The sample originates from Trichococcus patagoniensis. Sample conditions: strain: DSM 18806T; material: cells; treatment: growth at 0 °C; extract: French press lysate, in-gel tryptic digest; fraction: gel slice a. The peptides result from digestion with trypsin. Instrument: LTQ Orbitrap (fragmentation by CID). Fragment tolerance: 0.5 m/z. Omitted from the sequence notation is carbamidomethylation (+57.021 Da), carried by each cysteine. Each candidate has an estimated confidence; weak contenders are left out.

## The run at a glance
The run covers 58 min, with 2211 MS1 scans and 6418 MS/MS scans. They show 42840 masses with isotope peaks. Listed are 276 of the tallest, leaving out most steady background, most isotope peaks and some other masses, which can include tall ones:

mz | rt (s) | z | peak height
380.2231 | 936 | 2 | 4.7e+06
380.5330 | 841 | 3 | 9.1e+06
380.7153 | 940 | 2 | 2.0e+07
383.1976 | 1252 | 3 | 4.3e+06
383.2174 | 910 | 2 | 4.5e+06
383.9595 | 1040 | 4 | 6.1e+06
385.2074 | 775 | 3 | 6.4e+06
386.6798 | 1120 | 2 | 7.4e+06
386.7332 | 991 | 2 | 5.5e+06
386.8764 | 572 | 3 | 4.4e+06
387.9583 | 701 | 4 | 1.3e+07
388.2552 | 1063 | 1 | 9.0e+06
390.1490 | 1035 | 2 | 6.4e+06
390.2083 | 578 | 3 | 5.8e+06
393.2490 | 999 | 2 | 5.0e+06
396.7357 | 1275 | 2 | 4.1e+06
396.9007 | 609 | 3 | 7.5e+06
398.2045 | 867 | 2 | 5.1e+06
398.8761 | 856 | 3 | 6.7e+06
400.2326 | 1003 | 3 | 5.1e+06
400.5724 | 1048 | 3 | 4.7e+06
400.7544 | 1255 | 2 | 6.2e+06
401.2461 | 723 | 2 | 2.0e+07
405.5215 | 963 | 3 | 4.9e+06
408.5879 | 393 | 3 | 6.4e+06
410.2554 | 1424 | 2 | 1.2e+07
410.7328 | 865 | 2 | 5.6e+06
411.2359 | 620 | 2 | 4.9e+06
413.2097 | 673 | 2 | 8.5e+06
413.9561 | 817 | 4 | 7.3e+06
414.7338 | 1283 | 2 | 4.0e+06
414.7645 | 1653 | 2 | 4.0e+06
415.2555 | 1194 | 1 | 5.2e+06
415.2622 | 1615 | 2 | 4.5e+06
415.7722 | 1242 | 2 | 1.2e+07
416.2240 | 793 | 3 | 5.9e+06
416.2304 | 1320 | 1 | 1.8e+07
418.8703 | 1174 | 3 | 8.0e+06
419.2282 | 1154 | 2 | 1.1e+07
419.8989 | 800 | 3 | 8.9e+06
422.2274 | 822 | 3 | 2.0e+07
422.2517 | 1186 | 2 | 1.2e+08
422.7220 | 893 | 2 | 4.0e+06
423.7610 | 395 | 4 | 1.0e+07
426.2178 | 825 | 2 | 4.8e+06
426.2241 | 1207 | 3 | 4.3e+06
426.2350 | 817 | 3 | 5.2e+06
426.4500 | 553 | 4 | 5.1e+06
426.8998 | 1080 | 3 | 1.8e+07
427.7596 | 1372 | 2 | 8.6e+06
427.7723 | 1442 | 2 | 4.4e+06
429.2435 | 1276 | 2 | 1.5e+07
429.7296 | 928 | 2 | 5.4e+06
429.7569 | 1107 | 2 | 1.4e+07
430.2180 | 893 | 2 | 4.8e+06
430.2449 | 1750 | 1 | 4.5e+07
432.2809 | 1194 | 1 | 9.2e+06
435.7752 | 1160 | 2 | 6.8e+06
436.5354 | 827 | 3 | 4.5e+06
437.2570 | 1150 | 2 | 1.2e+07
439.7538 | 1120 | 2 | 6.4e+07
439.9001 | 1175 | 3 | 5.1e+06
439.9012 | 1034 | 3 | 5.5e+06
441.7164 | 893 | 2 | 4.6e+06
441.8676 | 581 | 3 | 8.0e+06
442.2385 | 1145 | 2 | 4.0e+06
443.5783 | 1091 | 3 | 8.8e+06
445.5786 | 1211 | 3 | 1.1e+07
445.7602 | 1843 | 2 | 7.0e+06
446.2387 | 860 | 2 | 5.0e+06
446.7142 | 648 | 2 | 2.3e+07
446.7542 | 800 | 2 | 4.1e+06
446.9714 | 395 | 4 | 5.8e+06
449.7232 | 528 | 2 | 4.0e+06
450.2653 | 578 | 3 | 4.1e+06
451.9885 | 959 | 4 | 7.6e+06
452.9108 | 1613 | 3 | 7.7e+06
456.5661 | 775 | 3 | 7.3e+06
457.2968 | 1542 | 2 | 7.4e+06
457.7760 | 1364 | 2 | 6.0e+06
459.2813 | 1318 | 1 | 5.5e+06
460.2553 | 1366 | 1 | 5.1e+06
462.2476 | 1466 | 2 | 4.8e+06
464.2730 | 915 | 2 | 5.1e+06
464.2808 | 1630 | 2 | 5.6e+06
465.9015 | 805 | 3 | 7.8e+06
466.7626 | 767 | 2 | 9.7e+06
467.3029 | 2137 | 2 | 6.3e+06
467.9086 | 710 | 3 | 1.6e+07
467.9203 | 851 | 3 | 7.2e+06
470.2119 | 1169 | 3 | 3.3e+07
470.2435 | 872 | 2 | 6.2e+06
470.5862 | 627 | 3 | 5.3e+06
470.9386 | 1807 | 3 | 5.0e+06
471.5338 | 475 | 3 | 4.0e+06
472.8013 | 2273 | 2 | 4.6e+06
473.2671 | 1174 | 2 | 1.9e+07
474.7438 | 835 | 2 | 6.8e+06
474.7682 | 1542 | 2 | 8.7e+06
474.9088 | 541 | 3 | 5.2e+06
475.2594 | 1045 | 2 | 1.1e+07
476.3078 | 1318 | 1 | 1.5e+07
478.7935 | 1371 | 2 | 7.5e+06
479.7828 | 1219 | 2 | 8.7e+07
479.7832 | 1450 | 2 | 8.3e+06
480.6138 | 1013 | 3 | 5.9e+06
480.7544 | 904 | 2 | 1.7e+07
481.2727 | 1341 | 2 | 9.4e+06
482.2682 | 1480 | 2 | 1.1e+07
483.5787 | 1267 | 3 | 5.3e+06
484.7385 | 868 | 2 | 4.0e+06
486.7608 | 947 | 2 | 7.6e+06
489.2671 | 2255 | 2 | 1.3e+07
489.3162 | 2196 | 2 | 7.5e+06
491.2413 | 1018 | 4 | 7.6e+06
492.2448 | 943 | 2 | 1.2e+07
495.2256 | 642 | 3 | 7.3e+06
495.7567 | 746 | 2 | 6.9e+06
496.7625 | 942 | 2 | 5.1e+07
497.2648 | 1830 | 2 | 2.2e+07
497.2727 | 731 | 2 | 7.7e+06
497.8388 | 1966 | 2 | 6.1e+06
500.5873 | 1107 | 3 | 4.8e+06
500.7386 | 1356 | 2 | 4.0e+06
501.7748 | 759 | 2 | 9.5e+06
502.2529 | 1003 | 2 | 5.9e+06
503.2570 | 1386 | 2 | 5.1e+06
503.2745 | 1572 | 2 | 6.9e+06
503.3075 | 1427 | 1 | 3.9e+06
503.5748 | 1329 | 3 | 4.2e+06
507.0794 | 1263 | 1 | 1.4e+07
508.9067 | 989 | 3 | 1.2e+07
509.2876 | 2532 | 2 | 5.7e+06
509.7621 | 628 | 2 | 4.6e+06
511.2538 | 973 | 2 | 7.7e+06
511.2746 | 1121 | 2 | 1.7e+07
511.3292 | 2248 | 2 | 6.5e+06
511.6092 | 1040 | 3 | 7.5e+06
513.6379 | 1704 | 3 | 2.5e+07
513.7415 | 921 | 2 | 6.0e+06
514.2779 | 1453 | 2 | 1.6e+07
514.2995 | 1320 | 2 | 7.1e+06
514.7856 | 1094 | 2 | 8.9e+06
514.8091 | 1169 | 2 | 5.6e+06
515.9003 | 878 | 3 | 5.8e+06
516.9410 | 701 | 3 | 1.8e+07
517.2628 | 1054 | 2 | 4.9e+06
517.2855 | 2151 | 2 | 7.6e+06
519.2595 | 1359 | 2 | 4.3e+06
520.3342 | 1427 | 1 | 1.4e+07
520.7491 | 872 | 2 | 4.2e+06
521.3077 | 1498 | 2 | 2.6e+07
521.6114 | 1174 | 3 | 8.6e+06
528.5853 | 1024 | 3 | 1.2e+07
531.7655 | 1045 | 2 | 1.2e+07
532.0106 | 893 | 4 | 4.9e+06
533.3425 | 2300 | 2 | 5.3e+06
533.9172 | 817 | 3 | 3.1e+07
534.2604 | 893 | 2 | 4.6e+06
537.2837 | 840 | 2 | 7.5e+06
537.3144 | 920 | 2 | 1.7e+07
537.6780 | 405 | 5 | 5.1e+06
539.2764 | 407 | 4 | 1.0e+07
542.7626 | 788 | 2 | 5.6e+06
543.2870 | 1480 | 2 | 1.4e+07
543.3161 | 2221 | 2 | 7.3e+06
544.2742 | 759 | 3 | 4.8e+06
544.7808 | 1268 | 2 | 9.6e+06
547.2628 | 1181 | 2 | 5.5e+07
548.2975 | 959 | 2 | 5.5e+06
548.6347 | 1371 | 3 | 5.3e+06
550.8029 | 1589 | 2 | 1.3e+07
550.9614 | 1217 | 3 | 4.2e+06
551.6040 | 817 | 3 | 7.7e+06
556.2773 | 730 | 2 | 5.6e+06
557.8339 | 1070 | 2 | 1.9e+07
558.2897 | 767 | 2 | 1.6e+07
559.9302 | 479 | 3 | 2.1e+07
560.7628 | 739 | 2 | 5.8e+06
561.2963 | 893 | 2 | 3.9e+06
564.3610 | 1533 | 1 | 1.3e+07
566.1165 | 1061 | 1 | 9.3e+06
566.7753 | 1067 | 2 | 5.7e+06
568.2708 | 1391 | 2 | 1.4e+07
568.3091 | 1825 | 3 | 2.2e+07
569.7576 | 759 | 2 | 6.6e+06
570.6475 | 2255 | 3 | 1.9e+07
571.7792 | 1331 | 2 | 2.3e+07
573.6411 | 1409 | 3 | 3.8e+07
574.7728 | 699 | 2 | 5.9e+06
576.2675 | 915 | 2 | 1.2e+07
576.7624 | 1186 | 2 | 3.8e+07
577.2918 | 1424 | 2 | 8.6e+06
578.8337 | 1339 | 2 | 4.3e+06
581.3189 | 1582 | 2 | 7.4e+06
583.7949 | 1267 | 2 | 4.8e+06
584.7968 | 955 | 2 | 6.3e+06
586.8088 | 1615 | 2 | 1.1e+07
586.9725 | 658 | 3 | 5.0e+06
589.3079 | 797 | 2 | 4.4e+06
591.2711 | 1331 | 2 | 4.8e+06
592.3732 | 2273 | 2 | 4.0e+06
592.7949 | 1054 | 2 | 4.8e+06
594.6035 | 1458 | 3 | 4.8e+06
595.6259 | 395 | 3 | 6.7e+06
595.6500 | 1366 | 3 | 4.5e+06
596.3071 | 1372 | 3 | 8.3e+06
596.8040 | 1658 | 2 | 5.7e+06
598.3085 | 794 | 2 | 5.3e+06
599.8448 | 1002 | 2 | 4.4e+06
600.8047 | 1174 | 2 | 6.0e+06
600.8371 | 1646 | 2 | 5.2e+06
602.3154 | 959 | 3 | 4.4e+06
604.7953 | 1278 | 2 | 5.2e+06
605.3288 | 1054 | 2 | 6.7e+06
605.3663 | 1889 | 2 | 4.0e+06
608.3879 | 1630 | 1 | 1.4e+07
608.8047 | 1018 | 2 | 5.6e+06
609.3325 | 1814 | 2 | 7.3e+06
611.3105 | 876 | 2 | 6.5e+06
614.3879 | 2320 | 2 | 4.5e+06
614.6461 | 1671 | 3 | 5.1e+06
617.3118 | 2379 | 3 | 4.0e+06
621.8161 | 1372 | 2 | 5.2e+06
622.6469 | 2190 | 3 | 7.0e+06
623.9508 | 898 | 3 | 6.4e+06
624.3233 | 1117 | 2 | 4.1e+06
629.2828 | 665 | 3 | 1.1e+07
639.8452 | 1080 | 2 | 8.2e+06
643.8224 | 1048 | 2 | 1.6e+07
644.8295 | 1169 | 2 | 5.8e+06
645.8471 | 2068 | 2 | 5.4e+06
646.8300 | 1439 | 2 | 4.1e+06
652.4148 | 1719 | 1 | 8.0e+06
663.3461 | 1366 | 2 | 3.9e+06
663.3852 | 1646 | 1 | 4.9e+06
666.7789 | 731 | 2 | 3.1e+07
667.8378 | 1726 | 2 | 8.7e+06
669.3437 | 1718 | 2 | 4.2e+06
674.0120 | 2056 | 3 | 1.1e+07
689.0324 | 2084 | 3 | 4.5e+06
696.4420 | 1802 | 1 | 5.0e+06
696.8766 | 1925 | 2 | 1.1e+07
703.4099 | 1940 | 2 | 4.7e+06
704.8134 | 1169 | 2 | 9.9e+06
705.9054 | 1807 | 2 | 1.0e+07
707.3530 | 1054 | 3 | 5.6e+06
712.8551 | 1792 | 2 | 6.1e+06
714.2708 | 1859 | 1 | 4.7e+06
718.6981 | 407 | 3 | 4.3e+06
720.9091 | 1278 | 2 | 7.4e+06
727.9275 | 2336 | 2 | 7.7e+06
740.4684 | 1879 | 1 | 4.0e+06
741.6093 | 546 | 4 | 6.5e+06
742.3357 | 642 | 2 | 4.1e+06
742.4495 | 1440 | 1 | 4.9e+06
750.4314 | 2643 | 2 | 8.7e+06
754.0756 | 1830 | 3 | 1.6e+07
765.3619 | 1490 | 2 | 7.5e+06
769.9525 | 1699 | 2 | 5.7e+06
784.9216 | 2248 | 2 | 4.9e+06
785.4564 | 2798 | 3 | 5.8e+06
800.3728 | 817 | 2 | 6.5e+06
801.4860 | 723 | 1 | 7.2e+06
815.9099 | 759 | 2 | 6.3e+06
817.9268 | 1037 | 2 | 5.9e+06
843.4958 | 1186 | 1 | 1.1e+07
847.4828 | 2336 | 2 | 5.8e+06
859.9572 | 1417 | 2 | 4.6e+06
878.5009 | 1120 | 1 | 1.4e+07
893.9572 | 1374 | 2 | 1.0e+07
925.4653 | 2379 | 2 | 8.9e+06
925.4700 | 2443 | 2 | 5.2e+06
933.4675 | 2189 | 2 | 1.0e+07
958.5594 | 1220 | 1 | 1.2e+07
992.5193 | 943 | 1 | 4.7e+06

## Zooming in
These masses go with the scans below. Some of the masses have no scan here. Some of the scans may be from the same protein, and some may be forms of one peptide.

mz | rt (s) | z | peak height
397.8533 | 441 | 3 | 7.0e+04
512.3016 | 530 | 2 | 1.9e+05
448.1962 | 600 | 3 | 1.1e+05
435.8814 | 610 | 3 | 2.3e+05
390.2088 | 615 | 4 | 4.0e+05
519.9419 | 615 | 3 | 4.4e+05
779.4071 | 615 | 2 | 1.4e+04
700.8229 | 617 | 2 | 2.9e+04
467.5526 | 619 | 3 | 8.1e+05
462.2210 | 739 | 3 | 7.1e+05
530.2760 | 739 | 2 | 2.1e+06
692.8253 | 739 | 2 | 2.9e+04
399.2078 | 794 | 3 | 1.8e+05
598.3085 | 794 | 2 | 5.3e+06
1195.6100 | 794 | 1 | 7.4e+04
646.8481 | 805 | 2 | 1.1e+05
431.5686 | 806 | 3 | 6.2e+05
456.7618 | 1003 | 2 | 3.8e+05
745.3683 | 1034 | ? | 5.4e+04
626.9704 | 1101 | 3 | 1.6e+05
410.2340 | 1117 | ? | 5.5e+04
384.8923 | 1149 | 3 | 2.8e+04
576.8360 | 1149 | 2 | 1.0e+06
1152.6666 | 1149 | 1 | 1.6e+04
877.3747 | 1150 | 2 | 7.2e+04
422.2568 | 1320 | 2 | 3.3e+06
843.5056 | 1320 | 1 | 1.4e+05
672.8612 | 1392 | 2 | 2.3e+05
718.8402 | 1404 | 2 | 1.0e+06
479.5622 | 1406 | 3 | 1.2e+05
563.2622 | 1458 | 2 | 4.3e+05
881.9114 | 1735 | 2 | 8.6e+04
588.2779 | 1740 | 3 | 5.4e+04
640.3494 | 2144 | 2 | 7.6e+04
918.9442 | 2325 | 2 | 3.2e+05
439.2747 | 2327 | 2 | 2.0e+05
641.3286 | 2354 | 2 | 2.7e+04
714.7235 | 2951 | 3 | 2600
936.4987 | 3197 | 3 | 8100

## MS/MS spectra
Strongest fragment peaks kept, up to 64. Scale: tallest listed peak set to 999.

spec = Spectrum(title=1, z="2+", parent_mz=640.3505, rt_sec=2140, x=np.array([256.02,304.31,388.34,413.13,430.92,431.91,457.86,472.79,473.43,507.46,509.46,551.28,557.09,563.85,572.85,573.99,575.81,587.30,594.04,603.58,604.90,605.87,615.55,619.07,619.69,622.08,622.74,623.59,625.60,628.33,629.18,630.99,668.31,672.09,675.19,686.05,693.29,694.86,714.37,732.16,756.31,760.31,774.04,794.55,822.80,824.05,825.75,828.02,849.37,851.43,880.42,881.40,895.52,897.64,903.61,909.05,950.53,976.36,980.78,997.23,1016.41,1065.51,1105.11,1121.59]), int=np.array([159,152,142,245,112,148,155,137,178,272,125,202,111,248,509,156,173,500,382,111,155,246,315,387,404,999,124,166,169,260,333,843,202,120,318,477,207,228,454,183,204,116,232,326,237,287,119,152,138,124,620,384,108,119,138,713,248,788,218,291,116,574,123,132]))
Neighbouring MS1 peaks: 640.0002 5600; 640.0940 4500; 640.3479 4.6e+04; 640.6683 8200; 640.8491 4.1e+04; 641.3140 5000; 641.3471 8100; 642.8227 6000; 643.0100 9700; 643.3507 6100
ID: ITDTYVGLLER
Assignment confidence: 99%
From: N-acetylmuramoyl-L-alanine amidase (C8U37_102149, A0A2T5IQF5)
Explained peaks:
- 304.31: y2
- 413.13: b4-H2O
- 430.92: b4
- 587.30: y5
- 594.04: b5
- 630.99: precursor-H2O^2+
- 668.31: y6-H2O
- 675.19: b6-H2O
- 686.05: y6
- 693.29: b6
- 849.37: y7
- 950.53: y8
- 976.36: b9
- 1065.51: y9

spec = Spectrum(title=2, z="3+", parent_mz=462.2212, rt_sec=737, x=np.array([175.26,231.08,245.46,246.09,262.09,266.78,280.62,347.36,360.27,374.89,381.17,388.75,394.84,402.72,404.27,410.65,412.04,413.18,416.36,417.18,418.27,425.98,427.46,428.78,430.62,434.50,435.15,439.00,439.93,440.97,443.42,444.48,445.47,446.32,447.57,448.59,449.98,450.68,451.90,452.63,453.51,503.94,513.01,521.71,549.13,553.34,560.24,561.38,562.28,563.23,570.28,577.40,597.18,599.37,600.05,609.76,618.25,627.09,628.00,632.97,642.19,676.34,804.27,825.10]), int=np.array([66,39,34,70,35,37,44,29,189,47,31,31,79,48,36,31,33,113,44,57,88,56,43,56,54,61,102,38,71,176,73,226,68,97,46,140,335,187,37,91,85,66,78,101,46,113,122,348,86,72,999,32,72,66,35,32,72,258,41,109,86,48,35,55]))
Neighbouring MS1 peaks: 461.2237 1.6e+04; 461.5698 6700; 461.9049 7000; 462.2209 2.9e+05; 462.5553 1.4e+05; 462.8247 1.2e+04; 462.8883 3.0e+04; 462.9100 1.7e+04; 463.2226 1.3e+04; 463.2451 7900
ID: MNPHTPM(ox)VTGQR
Assignment confidence: 98%
From: V-type ATP synthase alpha chain (atpA, A0A2T5IRF4)
Explained peaks:
- 175.26: y1
- 246.09: b2
- 360.27: y3
- 402.72: y7^2+
- 413.18: b7^2+
- 521.71: y9^2+
- 553.34: a5
- 560.24: y5
- 561.38: y10-H2O^2+
- 570.28: y10^2+
- 804.27: y7

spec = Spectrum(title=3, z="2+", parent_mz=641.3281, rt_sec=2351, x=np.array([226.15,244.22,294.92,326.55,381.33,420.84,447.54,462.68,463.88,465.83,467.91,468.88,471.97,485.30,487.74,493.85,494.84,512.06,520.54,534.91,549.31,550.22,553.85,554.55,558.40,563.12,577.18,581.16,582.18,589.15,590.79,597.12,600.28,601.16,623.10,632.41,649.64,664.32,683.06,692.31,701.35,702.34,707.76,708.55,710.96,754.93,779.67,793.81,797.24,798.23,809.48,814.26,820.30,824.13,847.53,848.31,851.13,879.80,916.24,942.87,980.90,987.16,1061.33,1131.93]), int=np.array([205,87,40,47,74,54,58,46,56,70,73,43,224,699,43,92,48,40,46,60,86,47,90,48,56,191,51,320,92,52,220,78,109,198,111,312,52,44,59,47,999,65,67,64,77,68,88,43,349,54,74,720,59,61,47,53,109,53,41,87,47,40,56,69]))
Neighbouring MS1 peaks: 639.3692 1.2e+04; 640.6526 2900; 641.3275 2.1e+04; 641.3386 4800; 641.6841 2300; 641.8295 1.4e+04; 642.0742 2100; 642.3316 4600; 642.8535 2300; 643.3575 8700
ID: (pyro)-QIDKLTDFYR
Assignment confidence: 99%
From: DNA polymerase I (polA, A0A2T5IQV1)
Explained peaks:
- 471.97: y7^2+
- 485.30: y3
- 581.16: b5
- 582.18: b5 iso1
- 600.28: y4
- 632.41: precursor-H2O^2+
- 664.32: b6-H2O
- 701.35: y5
- 702.34: y5 iso1
- 797.24: b7
- 798.23: b7 iso1
- 814.26: y6

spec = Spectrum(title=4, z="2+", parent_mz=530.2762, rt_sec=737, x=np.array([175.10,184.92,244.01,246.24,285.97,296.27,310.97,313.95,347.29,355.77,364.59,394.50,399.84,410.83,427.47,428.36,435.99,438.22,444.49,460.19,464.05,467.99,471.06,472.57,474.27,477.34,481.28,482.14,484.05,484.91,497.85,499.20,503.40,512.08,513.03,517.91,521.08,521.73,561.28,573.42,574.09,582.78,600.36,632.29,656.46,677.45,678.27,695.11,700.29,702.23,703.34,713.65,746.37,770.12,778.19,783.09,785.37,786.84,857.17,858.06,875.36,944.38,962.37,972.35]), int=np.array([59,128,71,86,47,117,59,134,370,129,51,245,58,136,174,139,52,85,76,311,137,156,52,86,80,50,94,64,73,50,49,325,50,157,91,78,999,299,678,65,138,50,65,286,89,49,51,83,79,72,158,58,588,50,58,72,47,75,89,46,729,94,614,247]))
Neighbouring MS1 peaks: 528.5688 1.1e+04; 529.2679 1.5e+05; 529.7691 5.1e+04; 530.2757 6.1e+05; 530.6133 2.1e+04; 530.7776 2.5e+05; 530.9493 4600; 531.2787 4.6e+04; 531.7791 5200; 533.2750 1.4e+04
ID: PSENATLTAR
Assignment confidence: 99%
From: Polyribonucleotide nucleotidyltransferase (pnp, A0A2T5IRH4)
Explained peaks:
- 175.10: y1
- 184.92: b2
- 246.24: y2
- 285.97: a3
- 313.95: b3
- 347.29: y3
- 438.22: y8^2+
- 460.19: y4
- 499.20: b5
- 521.08: precursor-H2O^2+
- 561.28: y5
- 632.29: y6
- 746.37: y7
- 875.36: y8
- 944.38: y9-H2O
- 962.37: y9

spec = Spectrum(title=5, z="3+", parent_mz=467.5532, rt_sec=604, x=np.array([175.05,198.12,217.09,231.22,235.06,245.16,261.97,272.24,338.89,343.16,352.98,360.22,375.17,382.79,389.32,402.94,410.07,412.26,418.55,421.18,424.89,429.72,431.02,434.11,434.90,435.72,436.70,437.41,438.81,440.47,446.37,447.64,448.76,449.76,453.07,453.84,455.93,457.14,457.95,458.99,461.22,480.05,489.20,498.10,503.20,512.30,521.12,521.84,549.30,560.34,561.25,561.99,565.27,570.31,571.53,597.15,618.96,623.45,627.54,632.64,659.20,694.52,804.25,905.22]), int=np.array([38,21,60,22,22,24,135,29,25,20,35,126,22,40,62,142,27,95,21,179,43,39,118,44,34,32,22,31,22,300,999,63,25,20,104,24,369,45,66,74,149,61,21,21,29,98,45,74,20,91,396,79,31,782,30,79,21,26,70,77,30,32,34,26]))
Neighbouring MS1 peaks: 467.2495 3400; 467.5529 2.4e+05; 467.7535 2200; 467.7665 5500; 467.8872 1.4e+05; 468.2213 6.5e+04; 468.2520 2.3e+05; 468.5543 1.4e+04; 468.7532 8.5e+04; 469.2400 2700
Against scan 2, the neutral mass is about 16.00 Da heavier. Shared peaks include scan 2's y1, y3, y5, y7, y7^2+ and y10^2+. Moved by the same mass, divided by the ion's charge: that scan's b2 to 261.97, b7^2+ to 421.18.
ID: M(ox)NPHTPM(ox)VTGQR
Assignment confidence: 99%
From: V-type ATP synthase alpha chain (atpA, A0A2T5IRF4)
Explained peaks:
- 175.05: y1
- 261.97: b2
- 360.22: y3
- 402.94: y7^2+
- 412.26: b7-H2O^2+
- 421.18: b7^2+
- 453.07: y8^2+
- 461.22: y4
- 512.30: b9-H2O^2+
- 560.34: y5
- 561.25: y10-H2O^2+
- 570.31: y10^2+
- 597.15: b5
- 804.25: y7

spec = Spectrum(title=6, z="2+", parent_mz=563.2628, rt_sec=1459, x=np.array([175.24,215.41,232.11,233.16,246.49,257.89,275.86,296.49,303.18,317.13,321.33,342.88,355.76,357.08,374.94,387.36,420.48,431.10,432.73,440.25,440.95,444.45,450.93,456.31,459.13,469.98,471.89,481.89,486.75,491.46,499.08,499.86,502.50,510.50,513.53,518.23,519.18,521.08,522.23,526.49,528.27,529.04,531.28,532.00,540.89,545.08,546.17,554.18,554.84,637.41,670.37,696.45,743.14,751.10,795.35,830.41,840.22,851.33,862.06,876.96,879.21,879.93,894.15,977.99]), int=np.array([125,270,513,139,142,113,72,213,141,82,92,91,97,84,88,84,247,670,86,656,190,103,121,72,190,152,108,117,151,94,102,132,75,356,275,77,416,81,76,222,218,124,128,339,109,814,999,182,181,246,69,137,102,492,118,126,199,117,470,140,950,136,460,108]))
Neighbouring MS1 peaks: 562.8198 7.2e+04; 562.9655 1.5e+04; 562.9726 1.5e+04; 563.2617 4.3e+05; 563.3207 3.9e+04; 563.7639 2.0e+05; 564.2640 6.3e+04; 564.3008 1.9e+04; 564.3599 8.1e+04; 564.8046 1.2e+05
ID: VFQM(ox)DWAGR
Assignment confidence: 99%
From: Polyribonucleotide nucleotidyltransferase (pnp, A0A2T5IRH4)
Explained peaks:
- 232.11: y2
- 303.18: y3
- 357.08: b3-H2O
- 374.94: b3
- 440.25: y7^2+
- 554.18: precursor-H2O^2+
- 751.10: y6
- 879.21: y7
- 894.15: b7

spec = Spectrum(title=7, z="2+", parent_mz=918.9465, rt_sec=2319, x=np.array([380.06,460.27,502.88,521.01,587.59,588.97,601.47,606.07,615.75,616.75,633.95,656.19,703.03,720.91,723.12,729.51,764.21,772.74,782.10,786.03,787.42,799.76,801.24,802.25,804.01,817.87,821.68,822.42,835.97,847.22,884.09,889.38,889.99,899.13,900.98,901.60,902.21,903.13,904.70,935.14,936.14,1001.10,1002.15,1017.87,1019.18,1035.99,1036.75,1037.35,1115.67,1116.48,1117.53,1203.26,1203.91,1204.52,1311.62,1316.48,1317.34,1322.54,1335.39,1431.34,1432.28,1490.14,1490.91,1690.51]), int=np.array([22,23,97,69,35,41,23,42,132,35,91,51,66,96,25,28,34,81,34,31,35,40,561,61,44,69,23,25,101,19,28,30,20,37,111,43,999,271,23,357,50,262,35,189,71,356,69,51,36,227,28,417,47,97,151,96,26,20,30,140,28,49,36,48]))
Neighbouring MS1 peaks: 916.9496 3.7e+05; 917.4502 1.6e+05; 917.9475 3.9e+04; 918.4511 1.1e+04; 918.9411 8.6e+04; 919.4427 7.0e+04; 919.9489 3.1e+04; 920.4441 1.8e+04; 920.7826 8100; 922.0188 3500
ID: EYLDLSDVTPDELAEK
Assignment confidence: 99%
From: Phenylalanine--tRNA ligase beta subunit (pheT, A0A2T5IKM8)
Explained peaks:
- 502.88: b4-H2O
- 521.01: b4
- 588.97: y5
- 606.07: a5
- 633.95: b5
- 703.03: b6-H2O
- 720.91: b6
- 772.74: y14^2+
- 801.24: y7
- 802.25: y7 iso1
- 835.97: b7
- 884.09: y8-H2O
- 902.21: y8
- 903.13: y8 iso1
- 935.14: b8
- 936.14: b8 iso1
- 1001.10: y9
- 1002.15: y9 iso1
- 1035.99: b9
- 1116.48: y10
- 1117.53: y10 iso1
- 1203.26: y11
- 1316.48: y12
- 1317.34: y12 iso1
- 1431.34: y13
- 1432.28: y13 iso1

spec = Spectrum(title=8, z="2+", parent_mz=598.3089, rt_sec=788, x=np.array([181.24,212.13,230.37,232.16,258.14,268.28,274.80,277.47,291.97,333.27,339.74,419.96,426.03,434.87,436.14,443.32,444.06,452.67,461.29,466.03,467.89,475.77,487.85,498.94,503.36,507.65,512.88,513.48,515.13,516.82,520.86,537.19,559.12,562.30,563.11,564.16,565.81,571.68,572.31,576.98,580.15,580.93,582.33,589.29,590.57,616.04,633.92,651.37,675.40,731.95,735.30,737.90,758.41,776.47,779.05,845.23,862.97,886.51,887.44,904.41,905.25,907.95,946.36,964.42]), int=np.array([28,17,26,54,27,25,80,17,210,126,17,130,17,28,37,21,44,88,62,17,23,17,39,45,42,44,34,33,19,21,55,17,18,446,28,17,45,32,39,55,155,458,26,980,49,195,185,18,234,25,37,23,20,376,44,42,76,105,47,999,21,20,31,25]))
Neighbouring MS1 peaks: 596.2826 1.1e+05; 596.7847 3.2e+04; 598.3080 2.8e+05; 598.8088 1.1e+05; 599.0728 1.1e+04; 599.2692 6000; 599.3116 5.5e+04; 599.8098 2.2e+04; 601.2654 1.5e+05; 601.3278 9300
ID: YQQTLTQTGR
Assignment confidence: 99%
From: DNA polymerase I (polA, A0A2T5IQV1)
Explained peaks:
- 232.16: y2
- 291.97: b2
- 333.27: y3
- 419.96: b3
- 452.67: y8^2+
- 461.29: y4
- 516.82: y9^2+
- 562.30: y5
- 563.11: y5 iso1
- 589.29: precursor-H2O^2+
- 675.40: y6
- 735.30: b6
- 758.41: y7-H2O
- 776.47: y7
- 886.51: y8-H2O
- 904.41: y8
- 905.25: y8 iso1
- 946.36: b8-H2O
- 964.42: b8

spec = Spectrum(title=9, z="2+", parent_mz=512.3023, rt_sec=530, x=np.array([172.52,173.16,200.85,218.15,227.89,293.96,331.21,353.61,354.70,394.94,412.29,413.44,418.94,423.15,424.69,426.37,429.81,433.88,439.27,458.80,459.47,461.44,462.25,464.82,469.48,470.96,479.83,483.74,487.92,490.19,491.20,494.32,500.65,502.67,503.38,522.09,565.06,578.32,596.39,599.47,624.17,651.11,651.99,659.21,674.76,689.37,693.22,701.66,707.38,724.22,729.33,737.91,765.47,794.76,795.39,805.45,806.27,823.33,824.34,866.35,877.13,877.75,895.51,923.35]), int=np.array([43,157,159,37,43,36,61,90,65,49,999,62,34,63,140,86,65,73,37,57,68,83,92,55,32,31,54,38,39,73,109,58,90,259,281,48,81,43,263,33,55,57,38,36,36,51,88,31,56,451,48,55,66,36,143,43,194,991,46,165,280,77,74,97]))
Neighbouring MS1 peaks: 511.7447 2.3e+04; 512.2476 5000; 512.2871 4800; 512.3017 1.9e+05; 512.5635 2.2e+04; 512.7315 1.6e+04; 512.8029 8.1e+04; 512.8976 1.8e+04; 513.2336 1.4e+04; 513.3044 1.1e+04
ID: TVVQHQIAK
Assignment confidence: 99%
From: V-type ATP synthase alpha chain (atpA, A0A2T5IRF4)
Explained peaks:
- 173.16: a2
- 200.85: b2
- 218.15: y2
- 331.21: y3
- 412.29: y7^2+
- 503.38: precursor-H2O^2+
- 565.06: b5
- 596.39: y5
- 693.22: b6
- 724.22: y6
- 806.27: b7
- 823.33: y7
- 824.34: y7 iso1
- 877.13: b8

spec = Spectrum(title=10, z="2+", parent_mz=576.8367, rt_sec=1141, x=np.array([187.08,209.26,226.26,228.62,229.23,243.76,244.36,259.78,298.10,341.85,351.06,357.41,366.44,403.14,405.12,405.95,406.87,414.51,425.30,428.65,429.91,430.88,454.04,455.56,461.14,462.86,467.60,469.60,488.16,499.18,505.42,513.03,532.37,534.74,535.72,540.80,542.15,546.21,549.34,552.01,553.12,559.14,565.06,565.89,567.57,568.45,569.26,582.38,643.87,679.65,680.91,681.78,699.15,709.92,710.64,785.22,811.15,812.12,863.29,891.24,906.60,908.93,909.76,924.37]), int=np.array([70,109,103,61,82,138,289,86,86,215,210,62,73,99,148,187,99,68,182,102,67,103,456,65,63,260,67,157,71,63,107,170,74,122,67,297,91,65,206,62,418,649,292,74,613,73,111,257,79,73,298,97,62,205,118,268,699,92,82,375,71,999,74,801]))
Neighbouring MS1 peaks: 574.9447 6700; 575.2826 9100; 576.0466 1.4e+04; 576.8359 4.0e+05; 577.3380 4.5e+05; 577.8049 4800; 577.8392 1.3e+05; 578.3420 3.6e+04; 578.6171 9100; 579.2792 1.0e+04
ID: EVITQQPIPK
Assignment confidence: 99%
From: Phenylalanine--tRNA ligase beta subunit (pheT, A0A2T5IKM8)
Explained peaks:
- 243.76: y2
- 341.85: b3
- 405.95: y7^2+
- 454.04: y4
- 462.86: y8^2+
- 553.12: b5-H2O
- 565.06: y5-NH3
- 565.89: y5-NH3 iso1
- 567.57: precursor-H2O^2+
- 699.15: b6
- 709.92: y6
- 811.15: y7
- 812.12: y7 iso1
- 891.24: b8-H2O
- 924.37: y8

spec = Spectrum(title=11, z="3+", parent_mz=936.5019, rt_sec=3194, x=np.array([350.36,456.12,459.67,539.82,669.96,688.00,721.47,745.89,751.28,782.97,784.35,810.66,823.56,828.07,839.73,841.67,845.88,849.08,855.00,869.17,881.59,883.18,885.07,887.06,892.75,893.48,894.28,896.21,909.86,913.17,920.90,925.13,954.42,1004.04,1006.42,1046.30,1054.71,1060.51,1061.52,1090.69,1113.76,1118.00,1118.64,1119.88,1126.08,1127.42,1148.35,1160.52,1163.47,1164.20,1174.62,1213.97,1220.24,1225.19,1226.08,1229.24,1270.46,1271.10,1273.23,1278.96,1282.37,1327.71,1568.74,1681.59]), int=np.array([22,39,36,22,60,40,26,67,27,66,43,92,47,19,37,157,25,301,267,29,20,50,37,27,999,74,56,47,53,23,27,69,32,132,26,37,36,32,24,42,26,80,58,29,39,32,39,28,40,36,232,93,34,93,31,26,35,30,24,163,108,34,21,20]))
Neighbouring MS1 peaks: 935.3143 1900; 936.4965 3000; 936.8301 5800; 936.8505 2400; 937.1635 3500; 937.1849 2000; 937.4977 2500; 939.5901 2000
ID: LHVYGEAVHPHEAQLPEVLDITNLI
Assignment confidence: 99%
From: Large ribosomal subunit protein uL13 (rplM, A0A2T5IHD5)
Explained peaks:
- 841.67: b15^2+
- 849.08: b23-H2O^3+
- 892.75: y16-H2O^2+ or b24^3+
- 954.42: b17^2+
- 1004.04: b18^2+
- 1006.42: b9
- 1060.51: b19^2+
- 1118.00: b20^2+
- 1148.35: y21^2+
- 1174.62: b21^2+
- 1225.19: b22^2+
- 1278.96: y23^2+
- 1282.37: b23^2+
- 1568.74: b14

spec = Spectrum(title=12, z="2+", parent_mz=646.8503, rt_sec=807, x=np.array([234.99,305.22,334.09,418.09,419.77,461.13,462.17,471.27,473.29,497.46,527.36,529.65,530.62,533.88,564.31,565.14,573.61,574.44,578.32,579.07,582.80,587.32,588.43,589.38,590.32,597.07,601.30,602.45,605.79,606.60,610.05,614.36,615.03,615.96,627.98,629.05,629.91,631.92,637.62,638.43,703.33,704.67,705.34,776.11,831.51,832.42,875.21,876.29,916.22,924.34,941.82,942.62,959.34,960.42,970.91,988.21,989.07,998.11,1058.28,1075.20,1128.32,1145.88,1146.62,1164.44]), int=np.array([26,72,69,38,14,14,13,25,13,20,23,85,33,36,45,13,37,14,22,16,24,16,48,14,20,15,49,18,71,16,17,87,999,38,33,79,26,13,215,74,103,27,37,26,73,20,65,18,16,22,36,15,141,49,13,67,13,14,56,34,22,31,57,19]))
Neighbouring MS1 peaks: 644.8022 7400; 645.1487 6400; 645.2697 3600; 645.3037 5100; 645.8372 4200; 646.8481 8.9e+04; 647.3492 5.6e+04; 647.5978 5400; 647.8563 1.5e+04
ID: M(ox)SVQKDAVLSAK
Assignment confidence: 99%
From: Pyruvate, phosphate dikinase (C8U37_10580, A0A2T5IMY6)
Explained peaks:
- 234.99: b2
- 305.22: y3
- 334.09: b3
- 418.09: y4
- 588.43: y6
- 589.38: y6 iso1
- 637.62: precursor-H2O^2+
- 703.33: y7
- 705.34: b6
- 776.11: b7
- 831.51: y8
- 832.42: y8 iso1
- 875.21: b8
- 876.29: b8 iso1
- 959.34: y9
- 1146.62: b11

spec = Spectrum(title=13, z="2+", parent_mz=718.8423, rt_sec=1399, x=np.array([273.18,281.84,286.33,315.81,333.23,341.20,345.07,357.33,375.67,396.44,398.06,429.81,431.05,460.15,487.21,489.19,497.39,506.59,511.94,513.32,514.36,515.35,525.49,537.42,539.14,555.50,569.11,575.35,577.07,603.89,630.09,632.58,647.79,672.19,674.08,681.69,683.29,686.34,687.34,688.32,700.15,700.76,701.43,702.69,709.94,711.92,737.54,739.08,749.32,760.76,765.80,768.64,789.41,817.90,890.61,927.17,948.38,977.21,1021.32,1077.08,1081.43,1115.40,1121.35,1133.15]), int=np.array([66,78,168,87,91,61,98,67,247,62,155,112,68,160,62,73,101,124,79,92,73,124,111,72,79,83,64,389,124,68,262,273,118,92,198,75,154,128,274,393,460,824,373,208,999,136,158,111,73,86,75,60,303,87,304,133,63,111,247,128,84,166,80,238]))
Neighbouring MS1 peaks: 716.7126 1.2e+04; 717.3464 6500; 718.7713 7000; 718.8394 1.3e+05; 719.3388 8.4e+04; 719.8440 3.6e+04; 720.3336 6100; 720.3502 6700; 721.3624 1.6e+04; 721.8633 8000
ID: ANETMTTLDGVER
Assignment confidence: 99%
From: Phenylalanine--tRNA ligase beta subunit (pheT, A0A2T5IKM8)
Explained peaks:
- 398.06: b4-H2O
- 460.15: y4
- 575.35: y5
- 630.09: b6-H2O
- 683.29: y12^2+
- 688.32: y6
- 709.94: precursor-H2O^2+
- 749.32: b7
- 789.41: y7
- 890.61: y8
- 977.21: b9
- 1021.32: y9
- 1115.40: b11-H2O

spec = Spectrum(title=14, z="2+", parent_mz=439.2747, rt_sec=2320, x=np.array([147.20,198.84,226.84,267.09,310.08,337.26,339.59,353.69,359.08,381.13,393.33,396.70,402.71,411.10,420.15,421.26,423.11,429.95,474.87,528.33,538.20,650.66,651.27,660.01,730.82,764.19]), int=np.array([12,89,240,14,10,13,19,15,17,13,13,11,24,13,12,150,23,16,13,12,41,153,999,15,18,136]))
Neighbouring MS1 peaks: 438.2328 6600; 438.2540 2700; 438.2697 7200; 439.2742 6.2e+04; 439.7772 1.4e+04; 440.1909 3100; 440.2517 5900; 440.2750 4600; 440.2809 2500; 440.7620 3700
ID: ILLYEVK
Assignment confidence: 70%
Alternative assignments: anything else, 30%
From: Nuclease-like protein (C8U37_11192, A0A2T5IJL4), if the peptide is right
Explained peaks:
- 198.84: a2
- 226.84: b2
- 538.20: y4
- 651.27: y5
- 764.19: y6

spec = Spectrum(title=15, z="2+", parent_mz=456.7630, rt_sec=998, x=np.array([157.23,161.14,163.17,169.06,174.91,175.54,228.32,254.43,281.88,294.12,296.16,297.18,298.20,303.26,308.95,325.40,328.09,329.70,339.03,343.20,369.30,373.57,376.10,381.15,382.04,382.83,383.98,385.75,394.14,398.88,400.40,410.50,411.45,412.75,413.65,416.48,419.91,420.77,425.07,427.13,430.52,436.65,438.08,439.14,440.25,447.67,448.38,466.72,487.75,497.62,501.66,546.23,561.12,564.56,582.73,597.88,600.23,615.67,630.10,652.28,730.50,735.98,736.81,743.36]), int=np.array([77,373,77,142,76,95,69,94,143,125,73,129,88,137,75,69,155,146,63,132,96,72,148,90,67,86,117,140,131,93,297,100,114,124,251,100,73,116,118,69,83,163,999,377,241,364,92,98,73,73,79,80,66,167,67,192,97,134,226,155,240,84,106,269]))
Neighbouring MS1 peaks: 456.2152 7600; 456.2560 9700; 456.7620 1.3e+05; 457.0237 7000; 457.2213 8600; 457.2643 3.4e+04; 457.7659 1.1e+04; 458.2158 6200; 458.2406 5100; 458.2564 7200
ID: unidentified

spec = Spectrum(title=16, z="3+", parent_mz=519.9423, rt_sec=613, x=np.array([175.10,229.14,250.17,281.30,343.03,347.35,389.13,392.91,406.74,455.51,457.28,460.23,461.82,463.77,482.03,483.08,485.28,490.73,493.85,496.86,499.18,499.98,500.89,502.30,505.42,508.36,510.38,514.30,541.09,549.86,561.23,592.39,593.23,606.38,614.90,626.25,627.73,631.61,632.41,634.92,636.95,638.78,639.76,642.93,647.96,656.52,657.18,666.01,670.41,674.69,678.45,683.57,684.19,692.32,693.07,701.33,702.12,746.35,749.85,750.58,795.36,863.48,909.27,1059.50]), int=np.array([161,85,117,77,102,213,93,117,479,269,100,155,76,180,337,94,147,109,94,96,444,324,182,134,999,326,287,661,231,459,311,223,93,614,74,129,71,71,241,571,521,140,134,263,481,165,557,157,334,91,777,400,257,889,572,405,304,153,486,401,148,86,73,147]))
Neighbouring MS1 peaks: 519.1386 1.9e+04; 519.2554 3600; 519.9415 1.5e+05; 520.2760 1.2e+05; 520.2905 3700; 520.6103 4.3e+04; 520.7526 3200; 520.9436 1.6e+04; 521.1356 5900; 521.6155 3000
Against scan 4, this peptide measures about 498.27 Da heavier. Recurring here: scan 4's y1, y3, y4, y5, y6 and y7.
ID: REGRPSENATLTAR
Assignment confidence: 99%
From: Polyribonucleotide nucleotidyltransferase (pnp, A0A2T5IRH4)
Explained peaks:
- 175.10: y1
- 229.14: y2-NH3
- 250.17: b4^2+
- 281.30: y5^2+
- 343.03: b3
- 347.35: y3
- 406.74: b7^2+
- 460.23: y4
- 463.77: b8^2+
- 482.03: y9^2+
- 499.18: b4 or b9^2+
- 549.86: b10^2+
- 561.23: y5
- 606.38: b11^2+
- 627.73: y12-H2O^2+
- 632.41: y6
- 636.95: y12^2+
- 647.96: b12-H2O^2+
- 657.18: b12^2+
- 692.32: b13^2+
- 701.33: y13^2+
- 746.35: y7
- 909.27: b8-NH3
- 1059.50: y10

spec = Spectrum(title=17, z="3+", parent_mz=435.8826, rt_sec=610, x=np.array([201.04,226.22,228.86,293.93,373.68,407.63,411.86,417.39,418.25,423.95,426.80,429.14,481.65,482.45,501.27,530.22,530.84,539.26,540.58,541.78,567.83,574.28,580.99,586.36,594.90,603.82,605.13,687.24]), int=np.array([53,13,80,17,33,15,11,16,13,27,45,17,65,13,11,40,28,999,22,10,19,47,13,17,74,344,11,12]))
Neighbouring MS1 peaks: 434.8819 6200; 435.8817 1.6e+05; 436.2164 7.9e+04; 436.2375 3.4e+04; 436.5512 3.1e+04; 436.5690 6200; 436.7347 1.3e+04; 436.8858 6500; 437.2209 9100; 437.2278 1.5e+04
ID: VEDSETNDLKR
Assignment confidence: 99%
From: Uncharacterized protein (C8U37_10257, A0A2T5IQ44)
Explained peaks:
- 201.04: a2
- 373.68: y6^2+
- 481.65: y8^2+
- 530.22: y9-H2O^2+
- 539.26: y9^2+
- 594.90: y10-H2O^2+
- 603.82: y10^2+

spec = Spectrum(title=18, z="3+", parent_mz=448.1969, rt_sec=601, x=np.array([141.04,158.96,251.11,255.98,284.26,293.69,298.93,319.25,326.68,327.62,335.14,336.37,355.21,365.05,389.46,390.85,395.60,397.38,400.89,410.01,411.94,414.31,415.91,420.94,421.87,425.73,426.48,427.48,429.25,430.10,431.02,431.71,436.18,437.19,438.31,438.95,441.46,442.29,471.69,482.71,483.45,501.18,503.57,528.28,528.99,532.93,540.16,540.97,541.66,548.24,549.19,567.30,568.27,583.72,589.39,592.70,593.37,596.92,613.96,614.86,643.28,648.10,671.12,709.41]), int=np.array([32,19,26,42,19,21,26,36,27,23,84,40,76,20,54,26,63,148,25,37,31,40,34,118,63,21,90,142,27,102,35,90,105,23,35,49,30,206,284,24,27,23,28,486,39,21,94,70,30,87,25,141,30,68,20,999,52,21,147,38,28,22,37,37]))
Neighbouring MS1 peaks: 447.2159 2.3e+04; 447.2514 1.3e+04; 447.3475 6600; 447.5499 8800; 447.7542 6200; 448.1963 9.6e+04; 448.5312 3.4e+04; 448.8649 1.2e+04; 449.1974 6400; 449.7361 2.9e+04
ID: unassigned

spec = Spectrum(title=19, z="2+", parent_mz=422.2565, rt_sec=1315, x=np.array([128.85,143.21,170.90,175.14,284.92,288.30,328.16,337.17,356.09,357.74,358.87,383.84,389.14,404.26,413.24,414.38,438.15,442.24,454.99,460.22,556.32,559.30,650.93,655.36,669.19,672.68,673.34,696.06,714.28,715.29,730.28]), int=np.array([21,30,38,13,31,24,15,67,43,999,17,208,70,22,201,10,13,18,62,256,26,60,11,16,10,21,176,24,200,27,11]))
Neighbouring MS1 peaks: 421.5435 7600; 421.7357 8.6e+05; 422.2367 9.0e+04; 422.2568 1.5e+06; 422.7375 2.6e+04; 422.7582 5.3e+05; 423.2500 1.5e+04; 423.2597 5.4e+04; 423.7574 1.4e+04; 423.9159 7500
ID: GINVATIR
Assignment confidence: 99%
From: Phenylalanine--tRNA ligase beta subunit (pheT, A0A2T5IKM8)
Explained peaks:
- 143.21: a2
- 170.90: b2
- 284.92: b3
- 288.30: y2
- 337.17: y6^2+
- 356.09: a4
- 389.14: y3
- 413.24: precursor-H2O^2+
- 454.99: b5
- 460.22: y4
- 556.32: b6
- 559.30: y5
- 673.34: y6

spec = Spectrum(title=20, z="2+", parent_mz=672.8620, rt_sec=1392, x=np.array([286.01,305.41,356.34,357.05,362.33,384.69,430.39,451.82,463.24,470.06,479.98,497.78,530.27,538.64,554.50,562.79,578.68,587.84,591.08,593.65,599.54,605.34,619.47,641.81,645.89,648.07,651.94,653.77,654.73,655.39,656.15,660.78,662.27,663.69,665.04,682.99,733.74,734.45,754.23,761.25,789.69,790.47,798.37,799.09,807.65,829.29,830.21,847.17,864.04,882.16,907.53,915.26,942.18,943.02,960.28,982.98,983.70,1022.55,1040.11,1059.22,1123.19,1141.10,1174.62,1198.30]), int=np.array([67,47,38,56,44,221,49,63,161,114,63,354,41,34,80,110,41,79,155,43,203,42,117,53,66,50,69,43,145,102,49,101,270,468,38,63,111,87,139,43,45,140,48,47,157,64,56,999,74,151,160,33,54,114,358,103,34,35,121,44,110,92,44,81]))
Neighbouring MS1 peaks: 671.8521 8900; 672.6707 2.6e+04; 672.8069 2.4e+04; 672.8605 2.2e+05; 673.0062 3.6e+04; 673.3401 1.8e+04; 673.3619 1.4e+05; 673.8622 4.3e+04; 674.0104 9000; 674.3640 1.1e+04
ID: GLDVIGQAQTGTGK
Assignment confidence: 99%
From: DEAD-box ATP-dependent RNA helicase CshA (cshA, A0A2T5IF61)
Explained peaks:
- 286.01: b3
- 357.05: a4
- 463.24: y5
- 470.06: a5
- 479.98: b5-H2O
- 530.27: y11^2+
- 587.84: y12^2+
- 591.08: y6
- 662.27: y7
- 663.69: precursor-H2O^2+
- 665.04: b7-H2O
- 682.99: b7
- 754.23: b8
- 829.29: y9-H2O
- 847.17: y9
- 882.16: b9
- 942.18: y10-H2O
- 960.28: y10
- 1040.11: b11
- 1059.22: y11
- 1198.30: b13

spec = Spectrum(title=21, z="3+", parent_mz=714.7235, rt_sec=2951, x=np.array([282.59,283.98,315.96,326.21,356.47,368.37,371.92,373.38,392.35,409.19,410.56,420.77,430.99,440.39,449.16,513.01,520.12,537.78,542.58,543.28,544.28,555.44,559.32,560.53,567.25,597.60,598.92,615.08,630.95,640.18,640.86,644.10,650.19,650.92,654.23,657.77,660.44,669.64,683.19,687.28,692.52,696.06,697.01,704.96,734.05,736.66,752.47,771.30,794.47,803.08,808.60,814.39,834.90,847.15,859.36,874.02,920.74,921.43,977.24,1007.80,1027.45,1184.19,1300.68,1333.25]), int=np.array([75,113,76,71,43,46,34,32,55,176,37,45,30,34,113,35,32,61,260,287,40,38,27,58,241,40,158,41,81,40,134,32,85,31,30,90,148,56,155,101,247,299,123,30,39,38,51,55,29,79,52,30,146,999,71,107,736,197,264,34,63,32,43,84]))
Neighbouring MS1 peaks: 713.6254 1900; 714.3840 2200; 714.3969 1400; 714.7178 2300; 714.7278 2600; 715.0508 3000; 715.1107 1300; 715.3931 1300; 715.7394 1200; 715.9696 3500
ID: STIFPQFIGQTIAVYDGRK at M+1
Assignment confidence: 90%
From: Small ribosomal subunit protein uS19 (rpsS, A0A2T5IP91)
Explained peaks:
- 283.98: b3-H2O
- 449.16: b4
- 567.25: y10-NH3^2+ or y10-H2O^2+
- 752.47: b14^2+
- 847.15: y15^2+
- 920.74: y16^2+
- 921.43: y8
- 977.24: y17^2+
- 1027.45: y18^2+

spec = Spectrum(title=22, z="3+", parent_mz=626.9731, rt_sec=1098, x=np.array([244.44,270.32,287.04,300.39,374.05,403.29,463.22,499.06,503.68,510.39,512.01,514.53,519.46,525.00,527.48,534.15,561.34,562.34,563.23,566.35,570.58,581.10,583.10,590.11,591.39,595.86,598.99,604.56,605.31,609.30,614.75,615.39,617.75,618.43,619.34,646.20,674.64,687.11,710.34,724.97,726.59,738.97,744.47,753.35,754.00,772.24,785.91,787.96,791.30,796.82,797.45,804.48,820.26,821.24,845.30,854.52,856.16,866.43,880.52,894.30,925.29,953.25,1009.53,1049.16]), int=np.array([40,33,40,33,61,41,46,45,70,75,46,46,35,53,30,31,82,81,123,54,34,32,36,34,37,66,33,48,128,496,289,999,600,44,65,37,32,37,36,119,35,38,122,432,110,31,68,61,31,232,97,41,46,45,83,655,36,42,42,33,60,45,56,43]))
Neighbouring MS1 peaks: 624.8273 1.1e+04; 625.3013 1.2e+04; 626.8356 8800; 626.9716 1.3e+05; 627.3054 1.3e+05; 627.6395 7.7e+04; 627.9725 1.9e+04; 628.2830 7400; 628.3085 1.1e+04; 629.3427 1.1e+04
ID: GNDSGTGVAFTRNPATGEK
Assignment confidence: 90%
From: Pyruvate, phosphate dikinase (C8U37_10580, A0A2T5IMY6)
Explained peaks:
- 287.04: b3
- 374.05: b4
- 724.97: y14^2+
- 744.47: y15-H2O^2+
- 753.35: y15^2+
- 796.82: y16^2+
- 845.30: y17-H2O^2+
- 854.52: y17^2+

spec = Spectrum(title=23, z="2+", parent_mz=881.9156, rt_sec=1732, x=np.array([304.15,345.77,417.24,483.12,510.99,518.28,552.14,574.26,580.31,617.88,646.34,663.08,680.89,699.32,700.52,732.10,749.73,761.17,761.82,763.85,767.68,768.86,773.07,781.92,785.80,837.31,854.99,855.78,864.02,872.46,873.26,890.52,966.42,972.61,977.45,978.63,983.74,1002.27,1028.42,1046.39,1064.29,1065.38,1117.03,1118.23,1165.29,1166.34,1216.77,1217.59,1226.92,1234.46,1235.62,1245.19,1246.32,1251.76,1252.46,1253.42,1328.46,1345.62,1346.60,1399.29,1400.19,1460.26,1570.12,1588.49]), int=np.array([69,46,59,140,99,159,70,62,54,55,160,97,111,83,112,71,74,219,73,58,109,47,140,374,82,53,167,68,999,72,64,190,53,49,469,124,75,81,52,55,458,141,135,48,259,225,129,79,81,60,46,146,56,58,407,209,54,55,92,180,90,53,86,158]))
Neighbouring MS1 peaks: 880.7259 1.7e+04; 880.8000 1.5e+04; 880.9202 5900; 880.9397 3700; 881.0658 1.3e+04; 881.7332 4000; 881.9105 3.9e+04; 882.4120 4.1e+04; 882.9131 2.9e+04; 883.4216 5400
ID: LSYFSTSSEDQTLER
Assignment confidence: 99%
From: Penicillin-binding protein 1A (C8U37_10786, A0A2T5ILL5)
Explained peaks:
- 304.15: y2
- 417.24: y3
- 483.12: a4
- 510.99: b4
- 518.28: y4
- 574.26: y10-H2O^2+
- 646.34: y5
- 699.32: b6
- 700.52: y12^2+
- 761.17: y6
- 781.92: y13^2+
- 977.45: y8
- 978.63: y8 iso1
- 1002.27: b9
- 1046.39: y9-H2O
- 1064.29: y9
- 1065.38: y9 iso1
- 1165.29: y10
- 1166.34: y10 iso1
- 1234.46: y11-H2O
- 1235.62: y11-H2O iso1
- 1245.19: b11
- 1246.32: b11 iso1
- 1252.46: y11
- 1253.42: y11 iso1
- 1328.46: b12-H2O
- 1346.60: b12
- 1399.29: y12
- 1400.19: y12 iso1
- 1588.49: b14

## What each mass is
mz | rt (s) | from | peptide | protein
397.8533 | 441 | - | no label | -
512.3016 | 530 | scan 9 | TVVQHQIAK | atpA
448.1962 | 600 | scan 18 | no label | -
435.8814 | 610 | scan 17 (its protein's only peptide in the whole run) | VEDSETNDLKR | Uncharacterized protein (A0A2T5IQ44) (rests on one peptide)
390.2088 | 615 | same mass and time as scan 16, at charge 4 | REGRPSENATLTAR | pnp
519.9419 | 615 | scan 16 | REGRPSENATLTAR | pnp
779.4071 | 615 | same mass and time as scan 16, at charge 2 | REGRPSENATLTAR | pnp
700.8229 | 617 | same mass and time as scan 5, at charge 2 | M(ox)NPHTPM(ox)VTGQR | atpA
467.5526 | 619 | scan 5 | M(ox)NPHTPM(ox)VTGQR | atpA
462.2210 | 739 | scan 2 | MNPHTPM(ox)VTGQR | atpA
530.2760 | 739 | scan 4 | PSENATLTAR | pnp
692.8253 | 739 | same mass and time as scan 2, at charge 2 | MNPHTPM(ox)VTGQR | atpA
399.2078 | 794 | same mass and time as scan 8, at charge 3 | YQQTLTQTGR | polA
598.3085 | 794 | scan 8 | YQQTLTQTGR | polA
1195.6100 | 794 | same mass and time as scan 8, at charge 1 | YQQTLTQTGR | polA
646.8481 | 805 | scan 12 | M(ox)SVQKDAVLSAK | Pyruvate, phosphate dikinase (A0A2T5IMY6)
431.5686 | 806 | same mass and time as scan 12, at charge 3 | M(ox)SVQKDAVLSAK | Pyruvate, phosphate dikinase (A0A2T5IMY6)
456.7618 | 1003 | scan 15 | no label | -
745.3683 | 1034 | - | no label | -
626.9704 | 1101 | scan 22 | GNDSGTGVAFTRNPATGEK | Pyruvate, phosphate dikinase (A0A2T5IMY6)
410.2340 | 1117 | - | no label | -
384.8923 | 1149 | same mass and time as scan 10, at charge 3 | EVITQQPIPK | pheT
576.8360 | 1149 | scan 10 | EVITQQPIPK | pheT
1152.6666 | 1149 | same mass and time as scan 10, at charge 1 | EVITQQPIPK | pheT
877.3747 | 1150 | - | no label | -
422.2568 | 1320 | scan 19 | GINVATIR | pheT
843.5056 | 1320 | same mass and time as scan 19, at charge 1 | GINVATIR | pheT
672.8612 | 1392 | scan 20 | GLDVIGQAQTGTGK | cshA
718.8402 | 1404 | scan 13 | ANETMTTLDGVER | pheT
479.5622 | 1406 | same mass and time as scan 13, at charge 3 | ANETMTTLDGVER | pheT
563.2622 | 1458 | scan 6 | VFQM(ox)DWAGR | pnp
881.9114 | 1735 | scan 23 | LSYFSTSSEDQTLER | Penicillin-binding protein 1A (A0A2T5ILL5)
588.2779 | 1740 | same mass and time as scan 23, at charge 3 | LSYFSTSSEDQTLER | Penicillin-binding protein 1A (A0A2T5ILL5)
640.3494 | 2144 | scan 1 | ITDTYVGLLER | N-acetylmuramoyl-L-alanine amidase (A0A2T5IQF5)
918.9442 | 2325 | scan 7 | EYLDLSDVTPDELAEK | pheT
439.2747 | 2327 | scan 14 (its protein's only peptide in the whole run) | ILLYEVK (uncertain) | Nuclease-like protein (A0A2T5IJL4), if the peptide is right (rests on one peptide)
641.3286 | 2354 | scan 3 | (pyro)-QIDKLTDFYR | polA
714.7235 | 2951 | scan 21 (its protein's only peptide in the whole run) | STIFPQFIGQTIAVYDGRK at M+1 | rpsS (rests on one peptide)
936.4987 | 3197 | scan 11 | LHVYGEAVHPHEAQLPEVLDITNLI | rplM

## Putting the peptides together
- Scans 2, 5 and 9: 2 peptides of V-type ATP synthase alpha chain (atpA, A0A2T5IRF4). These scans cover residues 203-214 and 239-247 of its 594 residues.
- Scans 3 and 8: 2 peptides of DNA polymerase I (polA, A0A2T5IQV1). These scans cover residues 271-280 and 612-621 of its 883 residues.
- Scans 4, 6 and 16: 3 peptides of Polyribonucleotide nucleotidyltransferase (pnp, A0A2T5IRH4). These scans cover residues 6-14 and 79-92 of its 702 residues.
- Scans 7, 10, 13 and 19: 4 peptides of Phenylalanine--tRNA ligase beta subunit (pheT, A0A2T5IKM8). These scans cover residues 10-25, 292-304, 372-379 and 703-712 of its 804 residues.
- Scans 12 and 22: 2 peptides of Pyruvate, phosphate dikinase (C8U37_10580, A0A2T5IMY6). These scans cover residues 248-266 and 878-889 of its 889 residues.